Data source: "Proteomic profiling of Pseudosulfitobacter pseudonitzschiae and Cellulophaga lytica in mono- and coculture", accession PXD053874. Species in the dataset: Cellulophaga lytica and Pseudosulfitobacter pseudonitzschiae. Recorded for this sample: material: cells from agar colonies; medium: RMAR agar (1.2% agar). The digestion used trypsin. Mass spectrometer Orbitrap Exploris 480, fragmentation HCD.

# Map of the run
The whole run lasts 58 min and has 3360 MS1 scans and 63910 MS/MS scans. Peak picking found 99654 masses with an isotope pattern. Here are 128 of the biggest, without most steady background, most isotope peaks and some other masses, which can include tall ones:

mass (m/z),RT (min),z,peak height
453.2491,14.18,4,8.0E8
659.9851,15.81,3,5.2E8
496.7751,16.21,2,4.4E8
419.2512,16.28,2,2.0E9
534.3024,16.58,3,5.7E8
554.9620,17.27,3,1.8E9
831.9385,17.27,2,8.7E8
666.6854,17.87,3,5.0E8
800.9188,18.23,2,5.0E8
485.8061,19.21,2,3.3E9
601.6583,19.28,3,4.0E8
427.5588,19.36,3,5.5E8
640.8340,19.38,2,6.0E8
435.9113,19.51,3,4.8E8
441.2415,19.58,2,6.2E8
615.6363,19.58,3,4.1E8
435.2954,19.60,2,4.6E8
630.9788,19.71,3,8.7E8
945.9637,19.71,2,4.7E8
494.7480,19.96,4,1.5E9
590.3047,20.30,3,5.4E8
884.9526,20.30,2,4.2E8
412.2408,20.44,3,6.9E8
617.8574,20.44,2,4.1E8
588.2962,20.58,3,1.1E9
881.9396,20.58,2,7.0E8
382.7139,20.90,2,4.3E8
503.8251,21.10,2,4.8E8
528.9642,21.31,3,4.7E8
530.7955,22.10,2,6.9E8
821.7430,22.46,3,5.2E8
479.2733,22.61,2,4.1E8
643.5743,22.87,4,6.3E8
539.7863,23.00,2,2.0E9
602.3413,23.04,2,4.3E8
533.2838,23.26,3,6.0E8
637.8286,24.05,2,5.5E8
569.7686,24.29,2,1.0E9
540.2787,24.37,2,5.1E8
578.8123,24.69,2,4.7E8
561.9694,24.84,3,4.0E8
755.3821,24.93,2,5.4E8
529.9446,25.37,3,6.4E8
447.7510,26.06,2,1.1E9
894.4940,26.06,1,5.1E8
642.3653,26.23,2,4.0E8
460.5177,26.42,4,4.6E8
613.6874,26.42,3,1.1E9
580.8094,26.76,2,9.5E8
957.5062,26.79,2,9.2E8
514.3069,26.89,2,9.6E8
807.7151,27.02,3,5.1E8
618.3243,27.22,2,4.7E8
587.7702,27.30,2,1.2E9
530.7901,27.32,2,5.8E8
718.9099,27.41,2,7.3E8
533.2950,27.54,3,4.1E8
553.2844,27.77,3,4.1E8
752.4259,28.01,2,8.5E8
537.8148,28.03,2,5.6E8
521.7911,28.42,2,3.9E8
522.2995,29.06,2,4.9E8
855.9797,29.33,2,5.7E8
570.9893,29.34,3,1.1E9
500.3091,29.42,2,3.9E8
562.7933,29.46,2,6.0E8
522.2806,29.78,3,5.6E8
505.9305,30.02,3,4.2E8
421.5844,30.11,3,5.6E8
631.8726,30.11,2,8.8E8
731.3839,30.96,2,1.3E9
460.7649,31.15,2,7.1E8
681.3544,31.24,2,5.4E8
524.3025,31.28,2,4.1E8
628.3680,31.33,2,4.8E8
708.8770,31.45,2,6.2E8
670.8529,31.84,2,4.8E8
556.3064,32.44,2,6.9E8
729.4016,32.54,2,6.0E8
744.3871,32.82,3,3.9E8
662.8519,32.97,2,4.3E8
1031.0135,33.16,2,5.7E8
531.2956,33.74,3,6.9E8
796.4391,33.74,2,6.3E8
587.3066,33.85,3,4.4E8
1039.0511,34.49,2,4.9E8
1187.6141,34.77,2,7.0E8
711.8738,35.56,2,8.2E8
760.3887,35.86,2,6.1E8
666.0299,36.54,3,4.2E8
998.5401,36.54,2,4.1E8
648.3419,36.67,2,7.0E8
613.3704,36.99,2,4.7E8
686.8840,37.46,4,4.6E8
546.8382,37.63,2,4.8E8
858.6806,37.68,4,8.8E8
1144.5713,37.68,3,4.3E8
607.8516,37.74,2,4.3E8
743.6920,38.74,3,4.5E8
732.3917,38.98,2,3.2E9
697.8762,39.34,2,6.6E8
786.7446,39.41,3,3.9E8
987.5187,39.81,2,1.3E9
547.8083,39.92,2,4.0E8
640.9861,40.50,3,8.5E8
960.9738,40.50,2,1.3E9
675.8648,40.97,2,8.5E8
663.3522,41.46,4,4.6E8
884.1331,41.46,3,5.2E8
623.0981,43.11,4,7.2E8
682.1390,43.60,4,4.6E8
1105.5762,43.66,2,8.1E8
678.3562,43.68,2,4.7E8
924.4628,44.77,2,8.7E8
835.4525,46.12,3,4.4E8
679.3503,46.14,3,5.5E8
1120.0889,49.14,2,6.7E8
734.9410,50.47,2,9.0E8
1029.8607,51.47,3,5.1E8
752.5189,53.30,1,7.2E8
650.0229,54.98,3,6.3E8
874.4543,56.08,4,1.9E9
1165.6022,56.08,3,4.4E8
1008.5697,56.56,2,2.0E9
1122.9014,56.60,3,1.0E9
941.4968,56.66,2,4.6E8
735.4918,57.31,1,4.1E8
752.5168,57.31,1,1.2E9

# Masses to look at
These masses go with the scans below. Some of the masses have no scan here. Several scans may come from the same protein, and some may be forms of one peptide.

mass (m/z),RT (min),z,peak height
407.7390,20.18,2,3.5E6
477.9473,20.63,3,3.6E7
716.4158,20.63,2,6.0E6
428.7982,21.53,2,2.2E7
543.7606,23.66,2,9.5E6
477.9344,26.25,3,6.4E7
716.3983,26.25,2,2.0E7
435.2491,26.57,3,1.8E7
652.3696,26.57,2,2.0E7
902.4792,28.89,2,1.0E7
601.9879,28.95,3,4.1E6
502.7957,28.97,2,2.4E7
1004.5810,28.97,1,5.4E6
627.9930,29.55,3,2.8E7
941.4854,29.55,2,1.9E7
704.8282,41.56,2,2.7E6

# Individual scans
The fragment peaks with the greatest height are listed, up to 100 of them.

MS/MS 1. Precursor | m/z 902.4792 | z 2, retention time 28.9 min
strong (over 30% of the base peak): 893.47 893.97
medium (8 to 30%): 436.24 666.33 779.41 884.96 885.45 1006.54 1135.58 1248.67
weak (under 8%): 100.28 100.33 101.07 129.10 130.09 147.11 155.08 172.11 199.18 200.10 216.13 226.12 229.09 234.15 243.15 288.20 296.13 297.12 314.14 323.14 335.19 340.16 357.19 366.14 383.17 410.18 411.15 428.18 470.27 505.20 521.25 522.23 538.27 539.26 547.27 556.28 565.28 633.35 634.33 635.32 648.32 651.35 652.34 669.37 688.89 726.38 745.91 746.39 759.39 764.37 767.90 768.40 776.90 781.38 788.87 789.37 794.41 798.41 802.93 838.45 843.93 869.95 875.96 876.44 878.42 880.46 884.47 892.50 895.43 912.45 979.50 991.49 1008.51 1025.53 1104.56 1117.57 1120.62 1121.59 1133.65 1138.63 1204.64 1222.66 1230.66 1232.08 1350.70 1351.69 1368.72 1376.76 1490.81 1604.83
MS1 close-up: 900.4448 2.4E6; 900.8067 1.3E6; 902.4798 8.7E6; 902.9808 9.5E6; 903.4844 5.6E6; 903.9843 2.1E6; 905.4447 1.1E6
Suggested sequence: QANNKLENLLTETTSK (99%)
Protein: histidine kinase (Celly_1239, F0RGN8)
Ions assigned: 101.07 (a(1)) | 129.10 (y(1)-H2O) | 130.09 (y(1)-NH3) | 147.11 (y(1)) | 172.11 (a(2)) | 200.10 (b(2)) | 216.13 (y(2)-H2O) | 229.09 (internal NN) | 234.15 (y(2)) | 243.15 (internal NK) | 296.13 (b(3)-H2O) | 297.12 (b(3)-NH3) | 314.14 (b(3)) | 335.19 (y(3)) | 357.19 (internal NNK) | 410.18 (b(4)-H2O) | 428.18 (b(4)) | 436.24 (y(4)) | 538.27 (b(5)-H2O) | 539.26 (b(5)-NH3) | 547.27 (y(5)-H2O) | 556.28 (b(5)) | 565.28 (y(5)) | 648.32 (y(6)-H2O) | 651.35 (b(6)-H2O) | 652.34 (b(6)-NH3) | 666.33 (y(6)) | 669.37 (b(6)) | 688.89 (y(12) 2+) | 726.38 (b(13)-H2O 2+) | 745.91 (y(13) 2+) | 776.90 (b(14)-H2O 2+) | 779.41 (y(7)) | 781.38 (b(7)-NH3) | 794.41 (y(14)-NH3 2+) | 798.41 (b(7)) | 802.93 (y(14) 2+) | 838.45 (y(15) 2+) | 892.50 (y(8)) | 893.47 (prec-H2O 2+) | 893.97 (prec-NH3 2+) | 895.43 (b(8)-NH3) | 912.45 (b(8)) | 1006.54 (y(9)) | 1008.51 (b(9)-NH3) | 1025.53 (b(9)) | 1117.57 (y(10)-H2O) | 1120.62 (b(10)-H2O) | 1121.59 (b(10)-NH3) | 1135.58 (y(10)) | 1138.63 (b(10)) | 1222.66 (b(11)-NH3) | 1230.66 (y(11)-H2O) | 1248.67 (y(11)) | 1350.70 (b(12)-H2O) | 1351.69 (b(12)-NH3) | 1368.72 (b(12)) | 1376.76 (y(12)) | 1490.81 (y(13)) | 1604.83 (y(14))

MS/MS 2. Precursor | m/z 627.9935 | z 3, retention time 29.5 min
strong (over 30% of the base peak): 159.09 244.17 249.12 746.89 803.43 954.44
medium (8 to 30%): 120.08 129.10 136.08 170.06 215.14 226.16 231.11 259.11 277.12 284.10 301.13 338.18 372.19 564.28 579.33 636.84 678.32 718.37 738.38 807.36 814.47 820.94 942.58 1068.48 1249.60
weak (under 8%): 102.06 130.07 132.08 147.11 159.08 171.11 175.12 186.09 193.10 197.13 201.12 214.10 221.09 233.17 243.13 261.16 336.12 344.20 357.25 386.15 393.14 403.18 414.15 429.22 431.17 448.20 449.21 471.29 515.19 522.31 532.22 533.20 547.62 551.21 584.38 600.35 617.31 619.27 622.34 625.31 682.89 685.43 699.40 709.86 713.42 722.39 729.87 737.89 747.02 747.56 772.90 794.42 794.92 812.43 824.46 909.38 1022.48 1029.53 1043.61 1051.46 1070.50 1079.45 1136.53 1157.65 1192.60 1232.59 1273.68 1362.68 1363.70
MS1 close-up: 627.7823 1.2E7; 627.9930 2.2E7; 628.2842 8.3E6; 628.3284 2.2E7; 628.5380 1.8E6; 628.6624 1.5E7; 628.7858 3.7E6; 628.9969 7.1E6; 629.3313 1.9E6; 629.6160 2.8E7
Suggested sequence: EFLGYDNTKETINLPK (99%)
Protein: histidine kinase (Celly_1239, F0RGN8)
Ions assigned: 102.06 (a(1)) | 120.08 (imm. F) | 129.10 (y(1)-H2O) | 136.08 (imm. Y) | 147.11 (y(1)) | 171.11 (internal LG) | 193.10 (internal GY-CO) | 197.13 (internal TI-H2O) | 215.14 (internal TI) | 221.09 (internal GY) | 226.16 (y(2)-H2O) | 233.17 (internal FL-CO) | 244.17 (y(2)) | 249.12 (a(2)) | 259.11 (b(2)-H2O) | 261.16 (internal FL) | 277.12 (b(2)) | 336.12 (internal GYD) | 357.25 (y(3)) | 372.19 (b(3)-H2O) | 393.14 (internal YDN) | 429.22 (b(4)-H2O) | 449.21 (internal LGYD) | 471.29 (y(4)) | 522.31 (y(9) 2+) | 579.33 (y(10) 2+) | 584.38 (y(5)) | 636.84 (y(11) 2+) | 685.43 (y(6)) | 709.86 (y(12)-NH3 2+) | 718.37 (y(12) 2+) | 737.89 (y(13)-H2O 2+) | 738.38 (y(13)-NH3 2+) | 746.89 (y(13) 2+) | 794.42 (y(14)-H2O 2+) | 794.92 (y(14)-NH3 2+) | 803.43 (y(14) 2+) | 814.47 (y(7)) | 942.58 (y(8)) | 1043.61 (y(9)) | 1157.65 (y(10))
Apparently also in the isolation window: WNFENPEYR (2+), giving 175.12 (y(1)) | 301.13 (b(2)) | 338.18 (y(2)) | 448.20 (b(3)) | 564.28 (y(4)) | 678.32 (y(5)) | 807.36 (y(6)) | 954.44 (y(7)) | 1068.48 (y(8))

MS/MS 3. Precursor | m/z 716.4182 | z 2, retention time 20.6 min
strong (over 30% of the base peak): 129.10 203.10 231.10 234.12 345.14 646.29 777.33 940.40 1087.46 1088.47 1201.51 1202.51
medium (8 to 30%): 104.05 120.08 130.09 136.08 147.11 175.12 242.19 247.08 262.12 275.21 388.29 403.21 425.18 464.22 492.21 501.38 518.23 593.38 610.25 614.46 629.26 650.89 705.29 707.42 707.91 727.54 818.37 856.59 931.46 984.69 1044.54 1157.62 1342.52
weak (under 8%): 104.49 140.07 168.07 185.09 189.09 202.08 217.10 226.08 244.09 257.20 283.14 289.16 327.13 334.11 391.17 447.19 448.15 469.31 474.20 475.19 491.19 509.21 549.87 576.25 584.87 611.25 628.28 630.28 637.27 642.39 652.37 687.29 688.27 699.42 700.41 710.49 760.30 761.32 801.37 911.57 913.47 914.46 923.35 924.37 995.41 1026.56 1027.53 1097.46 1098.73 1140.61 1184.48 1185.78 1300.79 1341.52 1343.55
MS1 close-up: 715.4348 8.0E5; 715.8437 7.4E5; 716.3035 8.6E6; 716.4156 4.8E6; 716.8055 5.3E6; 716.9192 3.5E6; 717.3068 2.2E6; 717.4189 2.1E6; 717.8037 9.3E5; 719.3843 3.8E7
Suggested sequence: MDSNKEILLLKK (99%)
Protein: histidine kinase (Celly_1239, F0RGN8)
Ions assigned: 104.05 (imm. M) | 129.10 (y(1)-H2O) | 130.09 (y(1)-NH3) | 147.11 (y(1)) | 247.08 (b(2)) | 257.20 (y(2)-H2O) | 275.21 (y(2)) | 334.11 (b(3)) | 388.29 (y(3)) | 448.15 (b(4)) | 469.31 (internal EILL) | 501.38 (y(4)) | 549.87 (y(9) 2+) | 576.25 (b(5)) | 584.87 (y(10)-NH3 2+) | 593.38 (y(10) 2+) | 614.46 (y(5)) | 642.39 (y(11)-NH3 2+) | 650.89 (y(11) 2+) | 688.27 (b(6)-NH3) | 705.29 (b(6)) | 707.42 (prec-H2O 2+) | 707.91 (prec-NH3 2+) | 727.54 (y(6)) | 818.37 (b(7)) | 856.59 (y(7)) | 931.46 (b(8)) | 984.69 (y(8)) | 1044.54 (b(9)) | 1098.73 (y(9)) | 1140.61 (b(10)-NH3) | 1157.62 (b(10)) | 1300.79 (y(11))
Apparently also in the isolation window: TENFYMQDNNR (2+), giving 175.12 (y(1)) | 231.10 (b(2)) | 289.16 (y(2)) | 345.14 (b(3)) | 403.21 (y(3)) | 492.21 (b(4)) | 518.23 (y(4)) | 646.29 (y(5)) | 777.33 (y(6)) | 940.40 (y(7)) | 1087.46 (y(8)) | 1201.51 (y(9))

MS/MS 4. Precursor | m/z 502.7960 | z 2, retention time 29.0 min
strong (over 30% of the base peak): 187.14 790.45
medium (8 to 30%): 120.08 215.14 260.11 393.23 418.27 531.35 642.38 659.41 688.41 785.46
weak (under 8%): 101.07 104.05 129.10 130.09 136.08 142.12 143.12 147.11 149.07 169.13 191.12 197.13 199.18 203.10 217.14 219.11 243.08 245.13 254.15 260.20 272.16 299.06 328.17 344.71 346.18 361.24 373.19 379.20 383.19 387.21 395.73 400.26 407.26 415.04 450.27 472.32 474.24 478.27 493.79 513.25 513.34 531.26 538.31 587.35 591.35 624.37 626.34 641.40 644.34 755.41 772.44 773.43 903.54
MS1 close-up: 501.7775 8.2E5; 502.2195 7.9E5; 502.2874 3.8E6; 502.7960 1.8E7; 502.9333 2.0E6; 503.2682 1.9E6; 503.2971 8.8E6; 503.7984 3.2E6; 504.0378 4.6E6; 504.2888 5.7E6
Suggested sequence: TLMQIGTLK (99%)
Protein: histidine kinase (Celly_1239, F0RGN8)
Ions assigned: 101.07 (imm. Q) | 104.05 (imm. M) | 129.10 (y(1)-H2O) | 130.09 (y(1)-NH3) | 147.11 (y(1)) | 187.14 (a(2)) | 197.13 (b(2)-H2O) | 215.14 (b(2)) | 217.14 (internal LM-CO) | 245.13 (internal LM) | 254.15 (internal IGT-H2O) | 260.11 (internal MQ) | 260.20 (y(2)) | 272.16 (internal IGT) | 328.17 (b(3)-H2O) | 346.18 (b(3)) | 361.24 (y(3)) | 373.19 (internal LMQ) | 387.21 (y(7)-NH3 2+) | 395.73 (y(7) 2+) | 418.27 (y(4)) | 474.24 (b(4)) | 493.79 (prec-H2O 2+) | 513.34 (y(5)-H2O) | 531.35 (y(5)) | 626.34 (b(6)-H2O) | 641.40 (y(6)-H2O) | 642.38 (y(6)-NH3) | 644.34 (b(6)) | 659.41 (y(6)) | 772.44 (y(7)-H2O) | 773.43 (y(7)-NH3) | 790.45 (y(7)) | 903.54 (y(8))
Apparently also in the isolation window: FAPPLVMTK (2+), giving 219.11 (b(2)) | 379.20 (y(3)) | 478.27 (y(4)) | 591.35 (y(5)) | 688.41 (y(6)) | 785.46 (y(7))

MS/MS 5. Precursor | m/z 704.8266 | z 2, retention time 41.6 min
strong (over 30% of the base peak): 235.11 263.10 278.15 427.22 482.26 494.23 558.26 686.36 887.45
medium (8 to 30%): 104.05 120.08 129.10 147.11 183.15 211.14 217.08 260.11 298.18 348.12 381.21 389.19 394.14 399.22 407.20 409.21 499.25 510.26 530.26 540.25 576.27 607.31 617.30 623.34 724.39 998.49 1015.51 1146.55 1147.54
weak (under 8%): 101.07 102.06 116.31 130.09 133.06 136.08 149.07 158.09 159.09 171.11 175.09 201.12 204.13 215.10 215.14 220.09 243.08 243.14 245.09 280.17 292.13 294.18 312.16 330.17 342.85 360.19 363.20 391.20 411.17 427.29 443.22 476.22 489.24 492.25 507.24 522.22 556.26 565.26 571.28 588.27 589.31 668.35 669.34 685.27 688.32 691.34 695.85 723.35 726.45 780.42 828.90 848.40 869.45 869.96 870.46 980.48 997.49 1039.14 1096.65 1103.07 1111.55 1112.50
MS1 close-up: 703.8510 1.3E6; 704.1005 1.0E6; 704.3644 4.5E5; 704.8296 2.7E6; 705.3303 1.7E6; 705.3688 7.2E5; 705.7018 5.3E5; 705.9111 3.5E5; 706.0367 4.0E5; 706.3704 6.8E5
Suggested sequence: DFMQYTIESFK (99%)
Protein: histidine kinase (Celly_1239, F0RGN8)
Ions assigned: 101.07 (imm. Q) | 102.06 (imm. E) | 104.05 (imm. M) | 120.08 (imm. F) | 129.10 (y(1)-H2O) | 130.09 (y(1)-NH3) | 136.08 (imm. Y) | 147.11 (y(1)) | 235.11 (a(2)) | 245.09 (b(2)-H2O) | 263.10 (b(2)) | 294.18 (y(2)) | 330.17 (internal IES) | 363.20 (y(3)-H2O) | 381.21 (y(3)) | 394.14 (b(3)) | 492.25 (y(4)-H2O) | 499.25 (y(8)-H2O 2+) | 510.26 (y(4)) | 565.26 (y(9)-NH3 2+) | 623.34 (y(5)) | 685.27 (b(5)) | 724.39 (y(6)) | 869.45 (y(7)-H2O) | 887.45 (y(7)) | 997.49 (y(8)-H2O) | 998.49 (y(8)-NH3) | 1015.51 (y(8)) | 1146.55 (y(9))

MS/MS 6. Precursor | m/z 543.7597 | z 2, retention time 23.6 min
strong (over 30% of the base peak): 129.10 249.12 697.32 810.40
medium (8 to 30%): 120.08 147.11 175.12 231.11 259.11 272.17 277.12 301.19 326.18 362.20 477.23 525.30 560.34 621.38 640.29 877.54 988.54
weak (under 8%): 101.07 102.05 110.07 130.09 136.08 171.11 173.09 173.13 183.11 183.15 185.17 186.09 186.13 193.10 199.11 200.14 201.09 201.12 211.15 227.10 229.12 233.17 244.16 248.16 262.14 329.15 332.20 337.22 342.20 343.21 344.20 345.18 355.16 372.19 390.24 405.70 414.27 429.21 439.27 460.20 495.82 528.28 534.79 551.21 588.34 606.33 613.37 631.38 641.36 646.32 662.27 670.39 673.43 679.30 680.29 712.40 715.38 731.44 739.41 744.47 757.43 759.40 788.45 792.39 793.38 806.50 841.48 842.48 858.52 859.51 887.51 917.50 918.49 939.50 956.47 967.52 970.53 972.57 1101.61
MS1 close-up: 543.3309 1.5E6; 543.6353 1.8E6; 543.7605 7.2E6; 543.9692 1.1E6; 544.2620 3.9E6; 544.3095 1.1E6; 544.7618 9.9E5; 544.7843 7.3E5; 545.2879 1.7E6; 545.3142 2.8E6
Relative to scan 2, this peptide measures about 795.45 Da lighter. Shared peaks include that scan's b(2) and y(1). Shifted by that mass, divided by the ion's charge: scan 2's y(9) to 248.16 (y(2) here), y(10) to 362.20 (y(3) here), y(14) 2+ to 405.70 (y(7) 2+ here).
Suggested sequence: EFLGYDNTK (99%)
Protein: histidine kinase (Celly_1239, F0RGN8)
Ions assigned: 102.05 (a(1)) | 120.08 (imm. F) | 129.10 (y(1)-H2O) | 130.09 (y(1)-NH3) | 136.08 (imm. Y) | 147.11 (y(1)) | 171.11 (internal LG) | 248.16 (y(2)) | 249.12 (a(2)) | 259.11 (b(2)-H2O) | 277.12 (b(2)) | 344.20 (y(3)-H2O) | 345.18 (y(3)-NH3) | 362.20 (y(3)) | 372.19 (b(3)-H2O) | 405.70 (y(7) 2+) | 429.21 (b(4)-H2O) | 477.23 (y(4)) | 640.29 (y(5)) | 679.30 (y(6)-H2O) | 680.29 (y(6)-NH3) | 697.32 (y(6)) | 792.39 (y(7)-H2O) | 793.38 (y(7)-NH3) | 810.40 (y(7))

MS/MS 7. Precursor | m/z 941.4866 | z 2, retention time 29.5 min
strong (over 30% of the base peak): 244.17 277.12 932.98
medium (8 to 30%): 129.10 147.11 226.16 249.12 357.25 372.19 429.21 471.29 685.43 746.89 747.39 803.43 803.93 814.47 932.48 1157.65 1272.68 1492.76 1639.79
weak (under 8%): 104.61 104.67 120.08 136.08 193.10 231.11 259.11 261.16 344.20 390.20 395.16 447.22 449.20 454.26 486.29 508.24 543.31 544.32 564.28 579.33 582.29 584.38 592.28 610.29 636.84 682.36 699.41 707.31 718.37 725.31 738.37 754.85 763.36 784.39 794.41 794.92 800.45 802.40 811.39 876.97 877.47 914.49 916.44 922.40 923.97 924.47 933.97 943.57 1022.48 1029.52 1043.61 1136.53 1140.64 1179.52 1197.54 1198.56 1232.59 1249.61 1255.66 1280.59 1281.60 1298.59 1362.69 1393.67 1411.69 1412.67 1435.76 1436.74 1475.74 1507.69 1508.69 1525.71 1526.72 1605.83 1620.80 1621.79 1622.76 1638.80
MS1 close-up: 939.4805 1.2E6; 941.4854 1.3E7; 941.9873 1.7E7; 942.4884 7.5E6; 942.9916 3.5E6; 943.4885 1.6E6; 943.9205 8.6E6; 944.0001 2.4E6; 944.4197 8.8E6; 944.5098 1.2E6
Same neutral mass as scan 2, in a different charge state and at about the same time. Shared peaks include that scan's y(7), y(9), y(10), y(10) 2+, y(11) 2+, y(12) 2+, y(13) 2+ and y(14) 2+.
Suggested sequence: EFLGYDNTKETINLPK (99%)
Protein: histidine kinase (Celly_1239, F0RGN8)
Ions assigned: 120.08 (imm. F) | 129.10 (y(1)-H2O) | 136.08 (imm. Y) | 147.11 (y(1)) | 226.16 (y(2)-H2O) | 244.17 (y(2)) | 249.12 (a(2)) | 259.11 (b(2)-H2O) | 261.16 (internal FL) | 277.12 (b(2)) | 357.25 (y(3)) | 372.19 (b(3)-H2O) | 390.20 (b(3)) | 429.21 (b(4)-H2O) | 447.22 (b(4)) | 449.20 (internal LGYD) | 454.26 (y(4)-NH3) | 471.29 (y(4)) | 579.33 (y(10) 2+) | 582.29 (a(5)) | 584.38 (y(5)) | 592.28 (b(5)-H2O) | 610.29 (b(5)) | 636.84 (y(11) 2+) | 685.43 (y(6)) | 707.31 (b(6)-H2O) | 718.37 (y(12) 2+) | 725.31 (b(6)) | 738.37 (y(13)-NH3 2+) | 746.89 (y(13) 2+) | 747.39 (y(13) 2+ isotope) | 754.85 (b(13)-NH3 2+) | 763.36 (b(13) 2+) | 794.92 (y(14)-NH3 2+) | 803.43 (y(14) 2+) | 803.93 (y(14) 2+ isotope) | 811.39 (b(14)-NH3 2+) | 814.47 (y(7)) | 876.97 (y(15) 2+) | 877.47 (y(15) 2+ isotope) | 922.40 (b(8)-H2O) | 932.48 (prec-H2O 2+) | 932.98 (prec-H2O 2+ isotope) | 1043.61 (y(9)) | 1140.64 (y(10)-NH3) | 1157.65 (y(10)) | 1179.52 (b(10)-H2O) | 1197.54 (b(10)) | 1255.66 (y(11)-NH3) | 1272.68 (y(11)) | 1280.59 (b(11)-H2O) | 1298.59 (b(11)) | 1393.67 (b(12)-H2O) | 1435.76 (y(12)) | 1475.74 (y(13)-NH3) | 1492.76 (y(13)) | 1508.69 (b(13)-NH3) | 1525.71 (b(13)) | 1526.72 (b(13) isotope) | 1620.80 (b(14)-H2O) | 1638.80 (b(14))

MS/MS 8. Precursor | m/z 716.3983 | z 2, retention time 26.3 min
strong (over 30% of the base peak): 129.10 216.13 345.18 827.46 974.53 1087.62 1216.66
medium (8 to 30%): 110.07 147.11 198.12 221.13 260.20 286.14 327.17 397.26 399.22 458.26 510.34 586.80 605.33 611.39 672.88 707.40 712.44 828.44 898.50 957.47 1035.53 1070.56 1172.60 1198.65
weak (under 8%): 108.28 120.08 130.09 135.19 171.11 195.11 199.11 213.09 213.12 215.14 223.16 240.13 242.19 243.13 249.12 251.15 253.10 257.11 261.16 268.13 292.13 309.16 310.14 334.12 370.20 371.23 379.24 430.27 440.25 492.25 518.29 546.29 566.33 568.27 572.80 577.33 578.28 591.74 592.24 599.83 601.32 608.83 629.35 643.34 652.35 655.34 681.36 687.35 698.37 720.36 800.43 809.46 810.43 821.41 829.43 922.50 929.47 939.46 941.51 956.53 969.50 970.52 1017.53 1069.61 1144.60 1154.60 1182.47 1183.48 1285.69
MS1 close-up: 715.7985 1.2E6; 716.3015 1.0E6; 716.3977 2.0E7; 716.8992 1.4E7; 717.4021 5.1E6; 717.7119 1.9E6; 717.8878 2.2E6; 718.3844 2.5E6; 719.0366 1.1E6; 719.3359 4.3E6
Suggested sequence: SKELFDTTLHLK (99%)
Protein: histidine kinase (Celly_1239, F0RGN8)
Ions assigned: 110.07 (imm. H) | 120.08 (imm. F) | 129.10 (y(1)-H2O) | 130.09 (y(1)-NH3) | 147.11 (y(1)) | 198.12 (b(2)-H2O) | 199.11 (b(2)-NH3) | 215.14 (internal TL) | 216.13 (b(2)) | 223.16 (internal LH-CO) | 242.19 (y(2)-H2O) | 243.13 (internal EL) | 251.15 (internal LH) | 260.20 (y(2)) | 327.17 (b(3)-H2O) | 345.18 (b(3)) | 371.23 (internal KEL) | 379.24 (y(3)-H2O) | 397.26 (y(3)) | 430.27 (a(4)) | 440.25 (b(4)-H2O) | 458.26 (b(4)) | 510.34 (y(4)) | 518.29 (internal KELF) | 577.33 (a(5)) | 586.80 (b(10) 2+) | 599.83 (y(10)-H2O 2+) | 605.33 (b(5)) | 608.83 (y(10) 2+) | 611.39 (y(5)) | 643.34 (b(11) 2+) | 672.88 (y(11) 2+) | 707.40 (prec-H2O 2+) | 712.44 (y(6)) | 720.36 (b(6)) | 821.41 (b(7)) | 827.46 (y(7)) | 956.53 (y(8)-H2O) | 974.53 (y(8)) | 1017.53 (b(9)-H2O) | 1035.53 (b(9)) | 1069.61 (y(9)-H2O) | 1087.62 (y(9)) | 1144.60 (a(10)) | 1154.60 (b(10)-H2O) | 1172.60 (b(10)) | 1198.65 (y(10)-H2O) | 1216.66 (y(10)) | 1285.69 (b(11))

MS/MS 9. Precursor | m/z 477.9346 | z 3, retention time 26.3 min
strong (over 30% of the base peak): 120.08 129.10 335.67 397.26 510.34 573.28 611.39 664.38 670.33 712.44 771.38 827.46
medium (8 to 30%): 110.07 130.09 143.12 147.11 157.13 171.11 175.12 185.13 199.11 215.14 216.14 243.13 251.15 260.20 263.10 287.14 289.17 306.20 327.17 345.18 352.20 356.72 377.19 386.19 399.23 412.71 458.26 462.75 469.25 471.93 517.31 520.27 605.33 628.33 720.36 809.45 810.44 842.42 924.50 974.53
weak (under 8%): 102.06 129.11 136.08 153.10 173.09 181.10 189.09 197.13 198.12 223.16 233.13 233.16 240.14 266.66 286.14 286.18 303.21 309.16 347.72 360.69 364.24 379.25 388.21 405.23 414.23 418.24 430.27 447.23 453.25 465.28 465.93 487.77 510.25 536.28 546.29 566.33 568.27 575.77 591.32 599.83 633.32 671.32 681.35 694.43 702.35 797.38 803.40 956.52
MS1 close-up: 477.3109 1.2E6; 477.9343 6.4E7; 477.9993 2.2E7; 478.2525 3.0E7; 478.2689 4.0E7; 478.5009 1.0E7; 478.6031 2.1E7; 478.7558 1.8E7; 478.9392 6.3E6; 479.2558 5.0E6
The same neutral mass as scan 8, in a different charge state and at about the same time. Recurring here: that scan's y(1), y(2), y(3), y(4), y(5), y(6), y(7) and y(8).
Suggested sequence: SKELFDTTLHLK (99%)
Protein: histidine kinase (Celly_1239, F0RGN8)
Ions assigned: 102.06 (imm. E) | 110.07 (imm. H) | 120.08 (imm. F) | 129.10 (y(1)-H2O) | 130.09 (y(1)-NH3) | 147.11 (y(1)) | 173.09 (b(3) 2+) | 197.13 (internal TL-H2O) | 198.12 (b(2)-H2O) | 199.11 (b(2)-NH3) | 215.14 (internal TL) | 216.14 (b(2)) | 223.16 (internal LH-CO) | 243.13 (internal EL) | 251.15 (internal LH) | 260.20 (y(2)) | 263.10 (internal FD) | 306.20 (y(5) 2+) | 327.17 (b(3)-H2O) | 345.18 (b(3)) | 347.72 (y(6)-H2O 2+) | 352.20 (internal TLH) | 356.72 (y(6) 2+) | 360.69 (b(6) 2+) | 364.24 (internal LHL) | 379.25 (y(3)-H2O) | 397.26 (y(3)) | 405.23 (y(7)-H2O 2+) | 414.23 (y(7) 2+) | 430.27 (a(4)) | 453.25 (internal TTLH) | 458.26 (b(4)) | 465.28 (internal TLHL) | 471.93 (prec-H2O 3+) | 487.77 (y(8) 2+) | 510.34 (y(4)) | 599.83 (y(10)-H2O 2+) | 605.33 (b(5)) | 611.39 (y(5)) | 694.43 (y(6)-H2O) | 702.35 (b(6)-H2O) | 712.44 (y(6)) | 720.36 (b(6)) | 803.40 (b(7)-H2O) | 809.45 (y(7)-H2O) | 810.44 (y(7)-NH3) | 827.46 (y(7)) | 956.52 (y(8)-H2O) | 974.53 (y(8))
Apparently also in the isolation window: IATPPWDR (2+), giving 175.12 (y(1)) | 185.13 (b(2)) | 286.18 (b(3)) | 573.28 (y(4)) | 670.33 (y(5)) | 771.38 (y(6)) | 842.42 (y(7))

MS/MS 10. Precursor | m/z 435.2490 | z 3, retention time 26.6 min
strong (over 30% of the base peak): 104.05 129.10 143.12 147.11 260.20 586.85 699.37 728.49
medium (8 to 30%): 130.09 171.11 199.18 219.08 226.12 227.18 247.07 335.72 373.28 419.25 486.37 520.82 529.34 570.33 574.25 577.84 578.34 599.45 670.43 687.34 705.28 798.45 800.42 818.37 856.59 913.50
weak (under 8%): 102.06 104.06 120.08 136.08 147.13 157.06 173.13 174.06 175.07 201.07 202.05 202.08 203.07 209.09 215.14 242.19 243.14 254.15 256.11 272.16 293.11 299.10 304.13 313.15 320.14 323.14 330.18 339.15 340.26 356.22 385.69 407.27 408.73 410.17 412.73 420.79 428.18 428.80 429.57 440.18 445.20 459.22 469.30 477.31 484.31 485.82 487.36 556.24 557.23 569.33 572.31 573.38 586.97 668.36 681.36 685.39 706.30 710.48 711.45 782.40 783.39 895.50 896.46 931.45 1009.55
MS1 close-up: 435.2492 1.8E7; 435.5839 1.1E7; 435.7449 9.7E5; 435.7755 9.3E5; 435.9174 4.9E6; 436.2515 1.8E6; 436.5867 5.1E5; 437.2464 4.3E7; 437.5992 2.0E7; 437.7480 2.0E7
Compared with scan 3, the neutral mass is about 128.10 Da lighter. Recurring here: that scan's b(2), b(6), b(7), b(8) and y(1). Shifted by that mass: that scan's y(3) to 260.20 (y(2) here), y(4) to 373.28 (y(3) here), y(5) to 486.37 (y(4) here), y(6) to 599.45 (y(5) here), y(7) to 728.49 (y(6) here).
Suggested sequence: MDSNKEILLLK (99%)
Protein: histidine kinase (Celly_1239, F0RGN8)
Ions assigned: 102.06 (imm. E) | 104.05 (imm. M) | 129.10 (y(1)-H2O) | 130.09 (y(1)-NH3) | 147.11 (y(1)) | 175.07 (internal DS-CO) | 199.18 (internal IL-CO) | 202.08 (internal SN) | 203.07 (internal DS) | 219.08 (a(2)) | 227.18 (internal IL) | 242.19 (y(2)-H2O) | 243.14 (internal NK) | 247.07 (b(2)) | 260.20 (y(2)) | 330.18 (internal SNK) | 340.26 (internal ILL) | 356.22 (internal EIL) | 373.28 (y(3)) | 428.80 (y(7) 2+) | 429.57 (prec-NH3 3+) | 445.20 (internal DSNK) | 459.22 (internal SNKE) | 469.30 (internal EILL) | 477.31 (y(8)-NH3 2+) | 485.82 (y(8) 2+) | 486.37 (y(4)) | 520.82 (y(9)-NH3 2+) | 529.34 (y(9) 2+) | 577.84 (y(10)-H2O 2+) | 578.34 (y(10)-NH3 2+) | 586.85 (y(10) 2+) | 599.45 (y(5)) | 705.28 (b(6)) | 710.48 (y(6)-H2O) | 728.49 (y(6)) | 818.37 (b(7)) | 856.59 (y(7)) | 931.45 (b(8))

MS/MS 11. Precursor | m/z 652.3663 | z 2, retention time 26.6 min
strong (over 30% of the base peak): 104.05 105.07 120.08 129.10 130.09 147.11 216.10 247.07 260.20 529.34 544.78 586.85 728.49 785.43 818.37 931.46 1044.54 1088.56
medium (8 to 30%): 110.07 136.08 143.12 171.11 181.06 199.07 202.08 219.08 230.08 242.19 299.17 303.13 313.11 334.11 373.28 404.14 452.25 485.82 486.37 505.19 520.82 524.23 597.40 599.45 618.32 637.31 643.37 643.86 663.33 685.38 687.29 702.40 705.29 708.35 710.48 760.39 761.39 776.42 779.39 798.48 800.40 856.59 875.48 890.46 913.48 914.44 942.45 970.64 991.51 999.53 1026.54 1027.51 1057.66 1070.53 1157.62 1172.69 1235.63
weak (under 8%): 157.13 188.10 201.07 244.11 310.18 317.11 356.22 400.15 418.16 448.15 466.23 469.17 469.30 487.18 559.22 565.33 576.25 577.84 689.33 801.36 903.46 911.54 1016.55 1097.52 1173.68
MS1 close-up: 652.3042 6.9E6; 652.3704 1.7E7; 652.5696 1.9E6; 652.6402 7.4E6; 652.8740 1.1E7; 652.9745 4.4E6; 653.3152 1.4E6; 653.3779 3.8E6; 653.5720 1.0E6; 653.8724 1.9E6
The same neutral mass as scan 10, in a different charge state and at about the same time. The peaks in common include scan 10's y(3), y(4), y(5), y(6), y(7), y(8) 2+, y(9) 2+ and y(10) 2+.
Suggested sequence: MDSNKEILLLK (90%)
Protein: histidine kinase (Celly_1239, F0RGN8)
Ions assigned: 104.05 (imm. M) | 129.10 (y(1)-H2O) | 130.09 (y(1)-NH3) | 147.11 (y(1)) | 202.08 (internal SN) | 219.08 (a(2)) | 242.19 (y(2)-H2O) | 247.07 (b(2)) | 260.20 (y(2)) | 317.11 (internal DSN) | 334.11 (b(3)) | 356.22 (internal EIL) | 373.28 (y(3)) | 448.15 (b(4)) | 466.23 (b(8) 2+) | 469.30 (internal EILL) | 485.82 (y(8) 2+) | 486.37 (y(4)) | 520.82 (y(9)-NH3 2+) | 529.34 (y(9) 2+) | 559.22 (b(5)-NH3) | 576.25 (b(5)) | 577.84 (y(10)-H2O 2+) | 586.85 (y(10) 2+) | 599.45 (y(5)) | 643.37 (prec-H2O 2+) | 643.86 (prec-NH3 2+) | 705.29 (b(6)) | 710.48 (y(6)-H2O) | 728.49 (y(6)) | 818.37 (b(7)) | 856.59 (y(7)) | 903.46 (a(8)) | 914.44 (b(8)-NH3) | 931.46 (b(8)) | 970.64 (y(8)) | 1016.55 (a(9)) | 1027.51 (b(9)-NH3) | 1044.54 (b(9)) | 1057.66 (y(9)) | 1157.62 (b(10)) | 1172.69 (y(10))
Apparently also in the isolation window: SQSSNDTFPTGMHIAAYK (3+), giving 216.10 (b(2)) | 303.13 (b(3)) | 310.18 (y(2)) | 565.33 (y(5)) | 702.40 (y(6)) | 890.46 (y(8)) | 991.51 (y(9)) | 1088.56 (y(10)) | 1235.63 (y(11))

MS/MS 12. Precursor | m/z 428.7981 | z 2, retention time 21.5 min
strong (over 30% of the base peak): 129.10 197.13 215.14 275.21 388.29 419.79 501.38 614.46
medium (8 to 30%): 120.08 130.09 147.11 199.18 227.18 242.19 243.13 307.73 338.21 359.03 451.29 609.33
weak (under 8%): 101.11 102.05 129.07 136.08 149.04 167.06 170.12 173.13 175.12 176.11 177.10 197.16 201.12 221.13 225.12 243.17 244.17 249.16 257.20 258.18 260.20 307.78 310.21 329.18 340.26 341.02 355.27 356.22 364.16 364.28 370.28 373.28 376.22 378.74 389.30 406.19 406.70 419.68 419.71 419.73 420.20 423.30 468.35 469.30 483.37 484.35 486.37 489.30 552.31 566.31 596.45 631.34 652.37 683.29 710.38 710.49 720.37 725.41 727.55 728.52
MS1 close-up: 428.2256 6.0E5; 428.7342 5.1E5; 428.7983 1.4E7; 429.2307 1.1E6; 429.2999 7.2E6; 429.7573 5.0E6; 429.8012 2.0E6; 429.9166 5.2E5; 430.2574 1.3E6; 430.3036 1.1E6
Relative to scan 3, the neutral mass is about 575.24 Da lighter. Shared peaks include scan 3's y(1), y(2), y(3), y(4), y(5) and y(6). Shifted by that mass: that scan's b(7) to 243.13 (b(2) here), b(8) to 356.22 (b(3) here), b(9) to 469.30 (b(4) here).
Suggested sequence: EILLLKK (90%)
Protein: histidine kinase (Celly_1239, F0RGN8)
Ions assigned: 101.11 (imm. K) | 102.05 (a(1)) | 129.10 (y(1)-H2O) | 130.09 (y(1)-NH3) | 147.11 (y(1)) | 199.18 (internal IL-CO) | 215.14 (a(2)) | 225.12 (b(2)-H2O) | 227.18 (internal IL) | 242.19 (internal LK) | 243.13 (b(2)) | 257.20 (y(2)-H2O) | 258.18 (y(2)-NH3) | 275.21 (y(2)) | 307.73 (y(5) 2+) | 338.21 (b(3)-H2O) | 340.26 (internal ILL) | 355.27 (internal LLK) | 356.22 (b(3)) | 364.28 (y(6) 2+) | 370.28 (y(3)-H2O) | 388.29 (y(3)) | 419.79 (prec-H2O 2+) | 451.29 (b(4)-H2O) | 468.35 (internal LLLK) | 469.30 (b(4)) | 483.37 (y(4)-H2O) | 484.35 (y(4)-NH3) | 501.38 (y(4)) | 614.46 (y(5)) | 710.49 (b(6)) | 727.55 (y(6))

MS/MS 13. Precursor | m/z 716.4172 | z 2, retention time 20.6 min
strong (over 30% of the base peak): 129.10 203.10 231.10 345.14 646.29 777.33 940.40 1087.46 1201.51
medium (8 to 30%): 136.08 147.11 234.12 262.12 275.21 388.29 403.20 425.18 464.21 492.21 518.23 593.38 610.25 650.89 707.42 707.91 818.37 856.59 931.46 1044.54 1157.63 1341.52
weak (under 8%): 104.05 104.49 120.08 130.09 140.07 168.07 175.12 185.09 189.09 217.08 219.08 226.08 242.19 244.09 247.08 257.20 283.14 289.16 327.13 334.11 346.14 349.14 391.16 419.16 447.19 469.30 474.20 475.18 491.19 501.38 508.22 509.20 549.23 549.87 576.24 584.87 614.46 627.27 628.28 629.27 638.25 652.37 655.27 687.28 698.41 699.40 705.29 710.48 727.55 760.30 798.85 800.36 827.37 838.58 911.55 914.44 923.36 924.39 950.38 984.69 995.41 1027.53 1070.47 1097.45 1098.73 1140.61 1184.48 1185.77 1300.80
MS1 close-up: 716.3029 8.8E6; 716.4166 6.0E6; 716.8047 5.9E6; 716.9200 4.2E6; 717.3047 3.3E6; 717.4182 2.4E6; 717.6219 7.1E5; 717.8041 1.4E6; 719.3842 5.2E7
The same precursor as scan 3 and at about the same time. Recurring here: scan 3's y(5), y(6), y(7), y(8), y(9), y(9) 2+, y(10) 2+ and y(11) 2+.
Suggested sequence: MDSNKEILLLKK (99%)
Protein: histidine kinase (Celly_1239, F0RGN8)
Ions assigned: 104.05 (imm. M) | 129.10 (y(1)-H2O) | 130.09 (y(1)-NH3) | 147.11 (y(1)) | 219.08 (a(2)) | 247.08 (b(2)) | 257.20 (y(2)-H2O) | 275.21 (y(2)) | 334.11 (b(3)) | 388.29 (y(3)) | 469.30 (internal EILL) | 501.38 (y(4)) | 549.87 (y(9) 2+) | 576.24 (b(5)) | 584.87 (y(10)-NH3 2+) | 593.38 (y(10) 2+) | 614.46 (y(5)) | 650.89 (y(11) 2+) | 687.28 (b(6)-H2O) | 705.29 (b(6)) | 707.42 (prec-H2O 2+) | 707.91 (prec-H2O 2+ isotope) | 727.55 (y(6)) | 800.36 (b(7)-H2O) | 818.37 (b(7)) | 838.58 (y(7)-H2O) | 856.59 (y(7)) | 931.46 (b(8)) | 984.69 (y(8)) | 1044.54 (b(9)) | 1098.73 (y(9)) | 1140.61 (b(10)-NH3) | 1157.63 (b(10))
Apparently also in the isolation window: TENFYMQDNNR (2+), giving 175.12 (y(1)) | 231.10 (b(2)) | 289.16 (y(2)) | 345.14 (b(3)) | 403.20 (y(3)) | 492.21 (b(4)) | 518.23 (y(4)) | 646.29 (y(5)) | 655.27 (b(5)) | 777.33 (y(6)) | 940.40 (y(7)) | 1087.46 (y(8)) | 1201.51 (y(9))

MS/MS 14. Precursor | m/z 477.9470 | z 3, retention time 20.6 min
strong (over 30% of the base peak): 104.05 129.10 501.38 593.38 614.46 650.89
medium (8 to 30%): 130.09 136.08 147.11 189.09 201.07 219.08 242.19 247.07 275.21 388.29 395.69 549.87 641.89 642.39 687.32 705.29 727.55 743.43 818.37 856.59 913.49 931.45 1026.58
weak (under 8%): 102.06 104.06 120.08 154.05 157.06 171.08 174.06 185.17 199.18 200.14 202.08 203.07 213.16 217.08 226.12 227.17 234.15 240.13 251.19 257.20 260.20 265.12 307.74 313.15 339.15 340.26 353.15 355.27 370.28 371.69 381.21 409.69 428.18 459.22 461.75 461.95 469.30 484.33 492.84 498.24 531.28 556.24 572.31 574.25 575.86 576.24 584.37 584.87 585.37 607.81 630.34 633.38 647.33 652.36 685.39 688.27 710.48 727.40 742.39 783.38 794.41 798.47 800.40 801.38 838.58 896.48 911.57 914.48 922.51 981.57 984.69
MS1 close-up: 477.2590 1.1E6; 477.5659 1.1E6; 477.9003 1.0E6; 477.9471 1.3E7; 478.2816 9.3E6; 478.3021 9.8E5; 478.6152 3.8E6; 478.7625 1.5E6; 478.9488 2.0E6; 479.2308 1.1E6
The same neutral mass as scan 13, in a different charge state and at about the same time. Shared peaks include that scan's y(4), y(5), y(6), y(7), y(8), y(9) 2+, y(10) 2+ and y(11) 2+.
Suggested sequence: MDSNKEILLLKK (99%)
Protein: histidine kinase (Celly_1239, F0RGN8)
Ions assigned: 102.06 (imm. E) | 104.05 (imm. M) | 129.10 (y(1)-H2O) | 130.09 (y(1)-NH3) | 147.11 (y(1)) | 199.18 (internal IL-CO) | 202.08 (internal SN) | 203.07 (internal DS) | 219.08 (a(2)) | 227.17 (internal IL) | 242.19 (internal LK) | 247.07 (b(2)) | 251.19 (y(4) 2+) | 257.20 (y(2)-H2O) | 275.21 (y(2)) | 307.74 (y(5) 2+) | 340.26 (internal ILL) | 353.15 (b(6) 2+) | 370.28 (y(3)-H2O) | 388.29 (y(3)) | 409.69 (b(7) 2+) | 459.22 (internal SNKE) | 469.30 (internal EILL) | 484.33 (y(8)-NH3 2+) | 492.84 (y(8) 2+) | 501.38 (y(4)) | 549.87 (y(9) 2+) | 576.24 (b(5)) | 584.37 (y(10)-H2O 2+) | 584.87 (y(10)-NH3 2+) | 593.38 (y(10) 2+) | 614.46 (y(5)) | 641.89 (y(11)-H2O 2+) | 642.39 (y(11)-NH3 2+) | 650.89 (y(11) 2+) | 705.29 (b(6)) | 727.55 (y(6)) | 818.37 (b(7)) | 838.58 (y(7)-H2O) | 856.59 (y(7)) | 984.69 (y(8))

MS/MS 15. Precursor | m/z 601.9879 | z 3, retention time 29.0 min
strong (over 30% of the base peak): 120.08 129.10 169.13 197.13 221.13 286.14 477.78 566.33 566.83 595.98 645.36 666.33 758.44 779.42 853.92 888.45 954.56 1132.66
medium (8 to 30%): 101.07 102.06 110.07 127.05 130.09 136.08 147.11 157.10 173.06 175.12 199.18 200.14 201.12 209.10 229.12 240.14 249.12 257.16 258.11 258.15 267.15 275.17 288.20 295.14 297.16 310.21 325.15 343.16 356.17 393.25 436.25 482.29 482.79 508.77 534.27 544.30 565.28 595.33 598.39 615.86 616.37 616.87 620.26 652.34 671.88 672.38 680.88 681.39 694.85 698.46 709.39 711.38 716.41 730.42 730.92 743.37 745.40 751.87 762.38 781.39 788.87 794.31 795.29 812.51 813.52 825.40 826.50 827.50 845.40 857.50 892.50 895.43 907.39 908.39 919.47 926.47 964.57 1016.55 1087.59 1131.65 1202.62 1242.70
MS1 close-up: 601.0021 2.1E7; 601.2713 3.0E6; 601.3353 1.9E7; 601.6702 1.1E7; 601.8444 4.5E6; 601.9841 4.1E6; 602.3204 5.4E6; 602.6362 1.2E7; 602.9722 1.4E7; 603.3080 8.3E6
The same neutral mass as scan 1, at another charge and at about the same time. The peaks in common include that scan's y(1), y(5), y(6), y(7) and y(8).
Suggested sequence: QANNKLENLLTETTSK (90%)
Protein: histidine kinase (Celly_1239, F0RGN8)
Ions assigned: 101.07 (a(1)) | 102.06 (imm. E) | 129.10 (y(1)-H2O) | 130.09 (y(1)-NH3) | 147.11 (y(1)) | 565.28 (y(5)) | 595.98 (prec-H2O 3+) | 652.34 (b(6)-NH3) | 666.33 (y(6)) | 762.38 (y(7)-NH3) | 779.42 (y(7)) | 781.39 (b(7)-NH3) | 892.50 (y(8)) | 895.43 (b(8)-NH3)
Apparently also in the isolation window: GDLGVEVPAHEVPLIQK (3+), giving 173.06 (b(2)) | 275.17 (y(2)) | 286.14 (b(3)) | 343.16 (b(4)) | 598.39 (y(5)) | 826.50 (y(7)) | 1131.65 (y(10))

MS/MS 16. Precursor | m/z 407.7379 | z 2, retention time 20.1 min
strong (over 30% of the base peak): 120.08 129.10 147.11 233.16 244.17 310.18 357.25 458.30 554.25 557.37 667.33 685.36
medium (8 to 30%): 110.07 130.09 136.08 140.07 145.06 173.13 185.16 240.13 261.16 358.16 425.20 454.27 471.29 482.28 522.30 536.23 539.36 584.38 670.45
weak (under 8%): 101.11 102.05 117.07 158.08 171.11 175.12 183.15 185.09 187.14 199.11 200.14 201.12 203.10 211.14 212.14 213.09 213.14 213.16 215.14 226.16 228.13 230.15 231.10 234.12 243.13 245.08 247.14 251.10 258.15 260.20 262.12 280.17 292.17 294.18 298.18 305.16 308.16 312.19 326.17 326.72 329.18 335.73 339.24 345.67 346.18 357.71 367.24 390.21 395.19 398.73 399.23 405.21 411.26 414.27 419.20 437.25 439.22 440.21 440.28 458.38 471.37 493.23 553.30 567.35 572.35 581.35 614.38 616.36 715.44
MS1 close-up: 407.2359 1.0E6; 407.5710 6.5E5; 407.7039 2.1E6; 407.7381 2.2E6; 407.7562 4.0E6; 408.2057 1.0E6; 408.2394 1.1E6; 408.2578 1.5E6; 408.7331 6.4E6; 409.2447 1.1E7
Compared with scan 7, this peptide measures about 1067.50 Da lighter. The peaks in common include scan 7's y(1), y(2), y(3), y(4) and y(5).
Suggested sequence: ETINLPK (90%)
Protein: histidine kinase (Celly_1239, F0RGN8)
Ions assigned: 101.11 (imm. K) | 102.05 (a(1)) | 129.10 (y(1)-H2O) | 130.09 (y(1)-NH3) | 147.11 (y(1)) | 203.10 (a(2)) | 213.09 (b(2)-H2O) | 226.16 (y(2)-H2O) | 231.10 (b(2)) | 244.17 (y(2)) | 326.17 (b(3)-H2O) | 329.18 (internal TIN) | 339.24 (y(3)-H2O) | 357.25 (y(3)) | 398.73 (prec-H2O 2+) | 399.23 (prec-NH3 2+) | 440.21 (b(4)-H2O) | 454.27 (y(4)-NH3) | 471.29 (y(4)) | 553.30 (b(5)-H2O) | 567.35 (y(5)-NH3) | 584.38 (y(5))

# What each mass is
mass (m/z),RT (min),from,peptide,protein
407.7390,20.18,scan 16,ETINLPK,histidine kinase (F0RGN8)
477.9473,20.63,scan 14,MDSNKEILLLKK,histidine kinase (F0RGN8)
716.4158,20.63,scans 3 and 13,MDSNKEILLLKK,histidine kinase (F0RGN8)
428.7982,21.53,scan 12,EILLLKK,histidine kinase (F0RGN8)
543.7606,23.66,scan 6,EFLGYDNTK,histidine kinase (F0RGN8)
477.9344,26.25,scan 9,SKELFDTTLHLK,histidine kinase (F0RGN8)
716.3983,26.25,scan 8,SKELFDTTLHLK,histidine kinase (F0RGN8)
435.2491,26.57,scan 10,MDSNKEILLLK,histidine kinase (F0RGN8)
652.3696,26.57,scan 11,MDSNKEILLLK,histidine kinase (F0RGN8)
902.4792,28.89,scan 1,QANNKLENLLTETTSK,histidine kinase (F0RGN8)
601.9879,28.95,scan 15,QANNKLENLLTETTSK,histidine kinase (F0RGN8)
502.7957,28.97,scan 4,TLMQIGTLK,histidine kinase (F0RGN8)
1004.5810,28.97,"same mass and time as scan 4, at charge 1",TLMQIGTLK,histidine kinase (F0RGN8)
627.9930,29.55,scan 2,EFLGYDNTKETINLPK,histidine kinase (F0RGN8)
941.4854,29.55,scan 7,EFLGYDNTKETINLPK,histidine kinase (F0RGN8)
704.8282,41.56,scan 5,DFMQYTIESFK,histidine kinase (F0RGN8)

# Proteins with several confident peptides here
- Scans 1, 2, 3, 4, 5, 6, 7, 8, 9, 10, 11, 12, 13, 14, 15 and 16: 10 peptides of histidine kinase (Celly_1239, F0RGN8). These scans cover residues 1-12, 32-59, 89-104 and 109-128 of its 660 residues.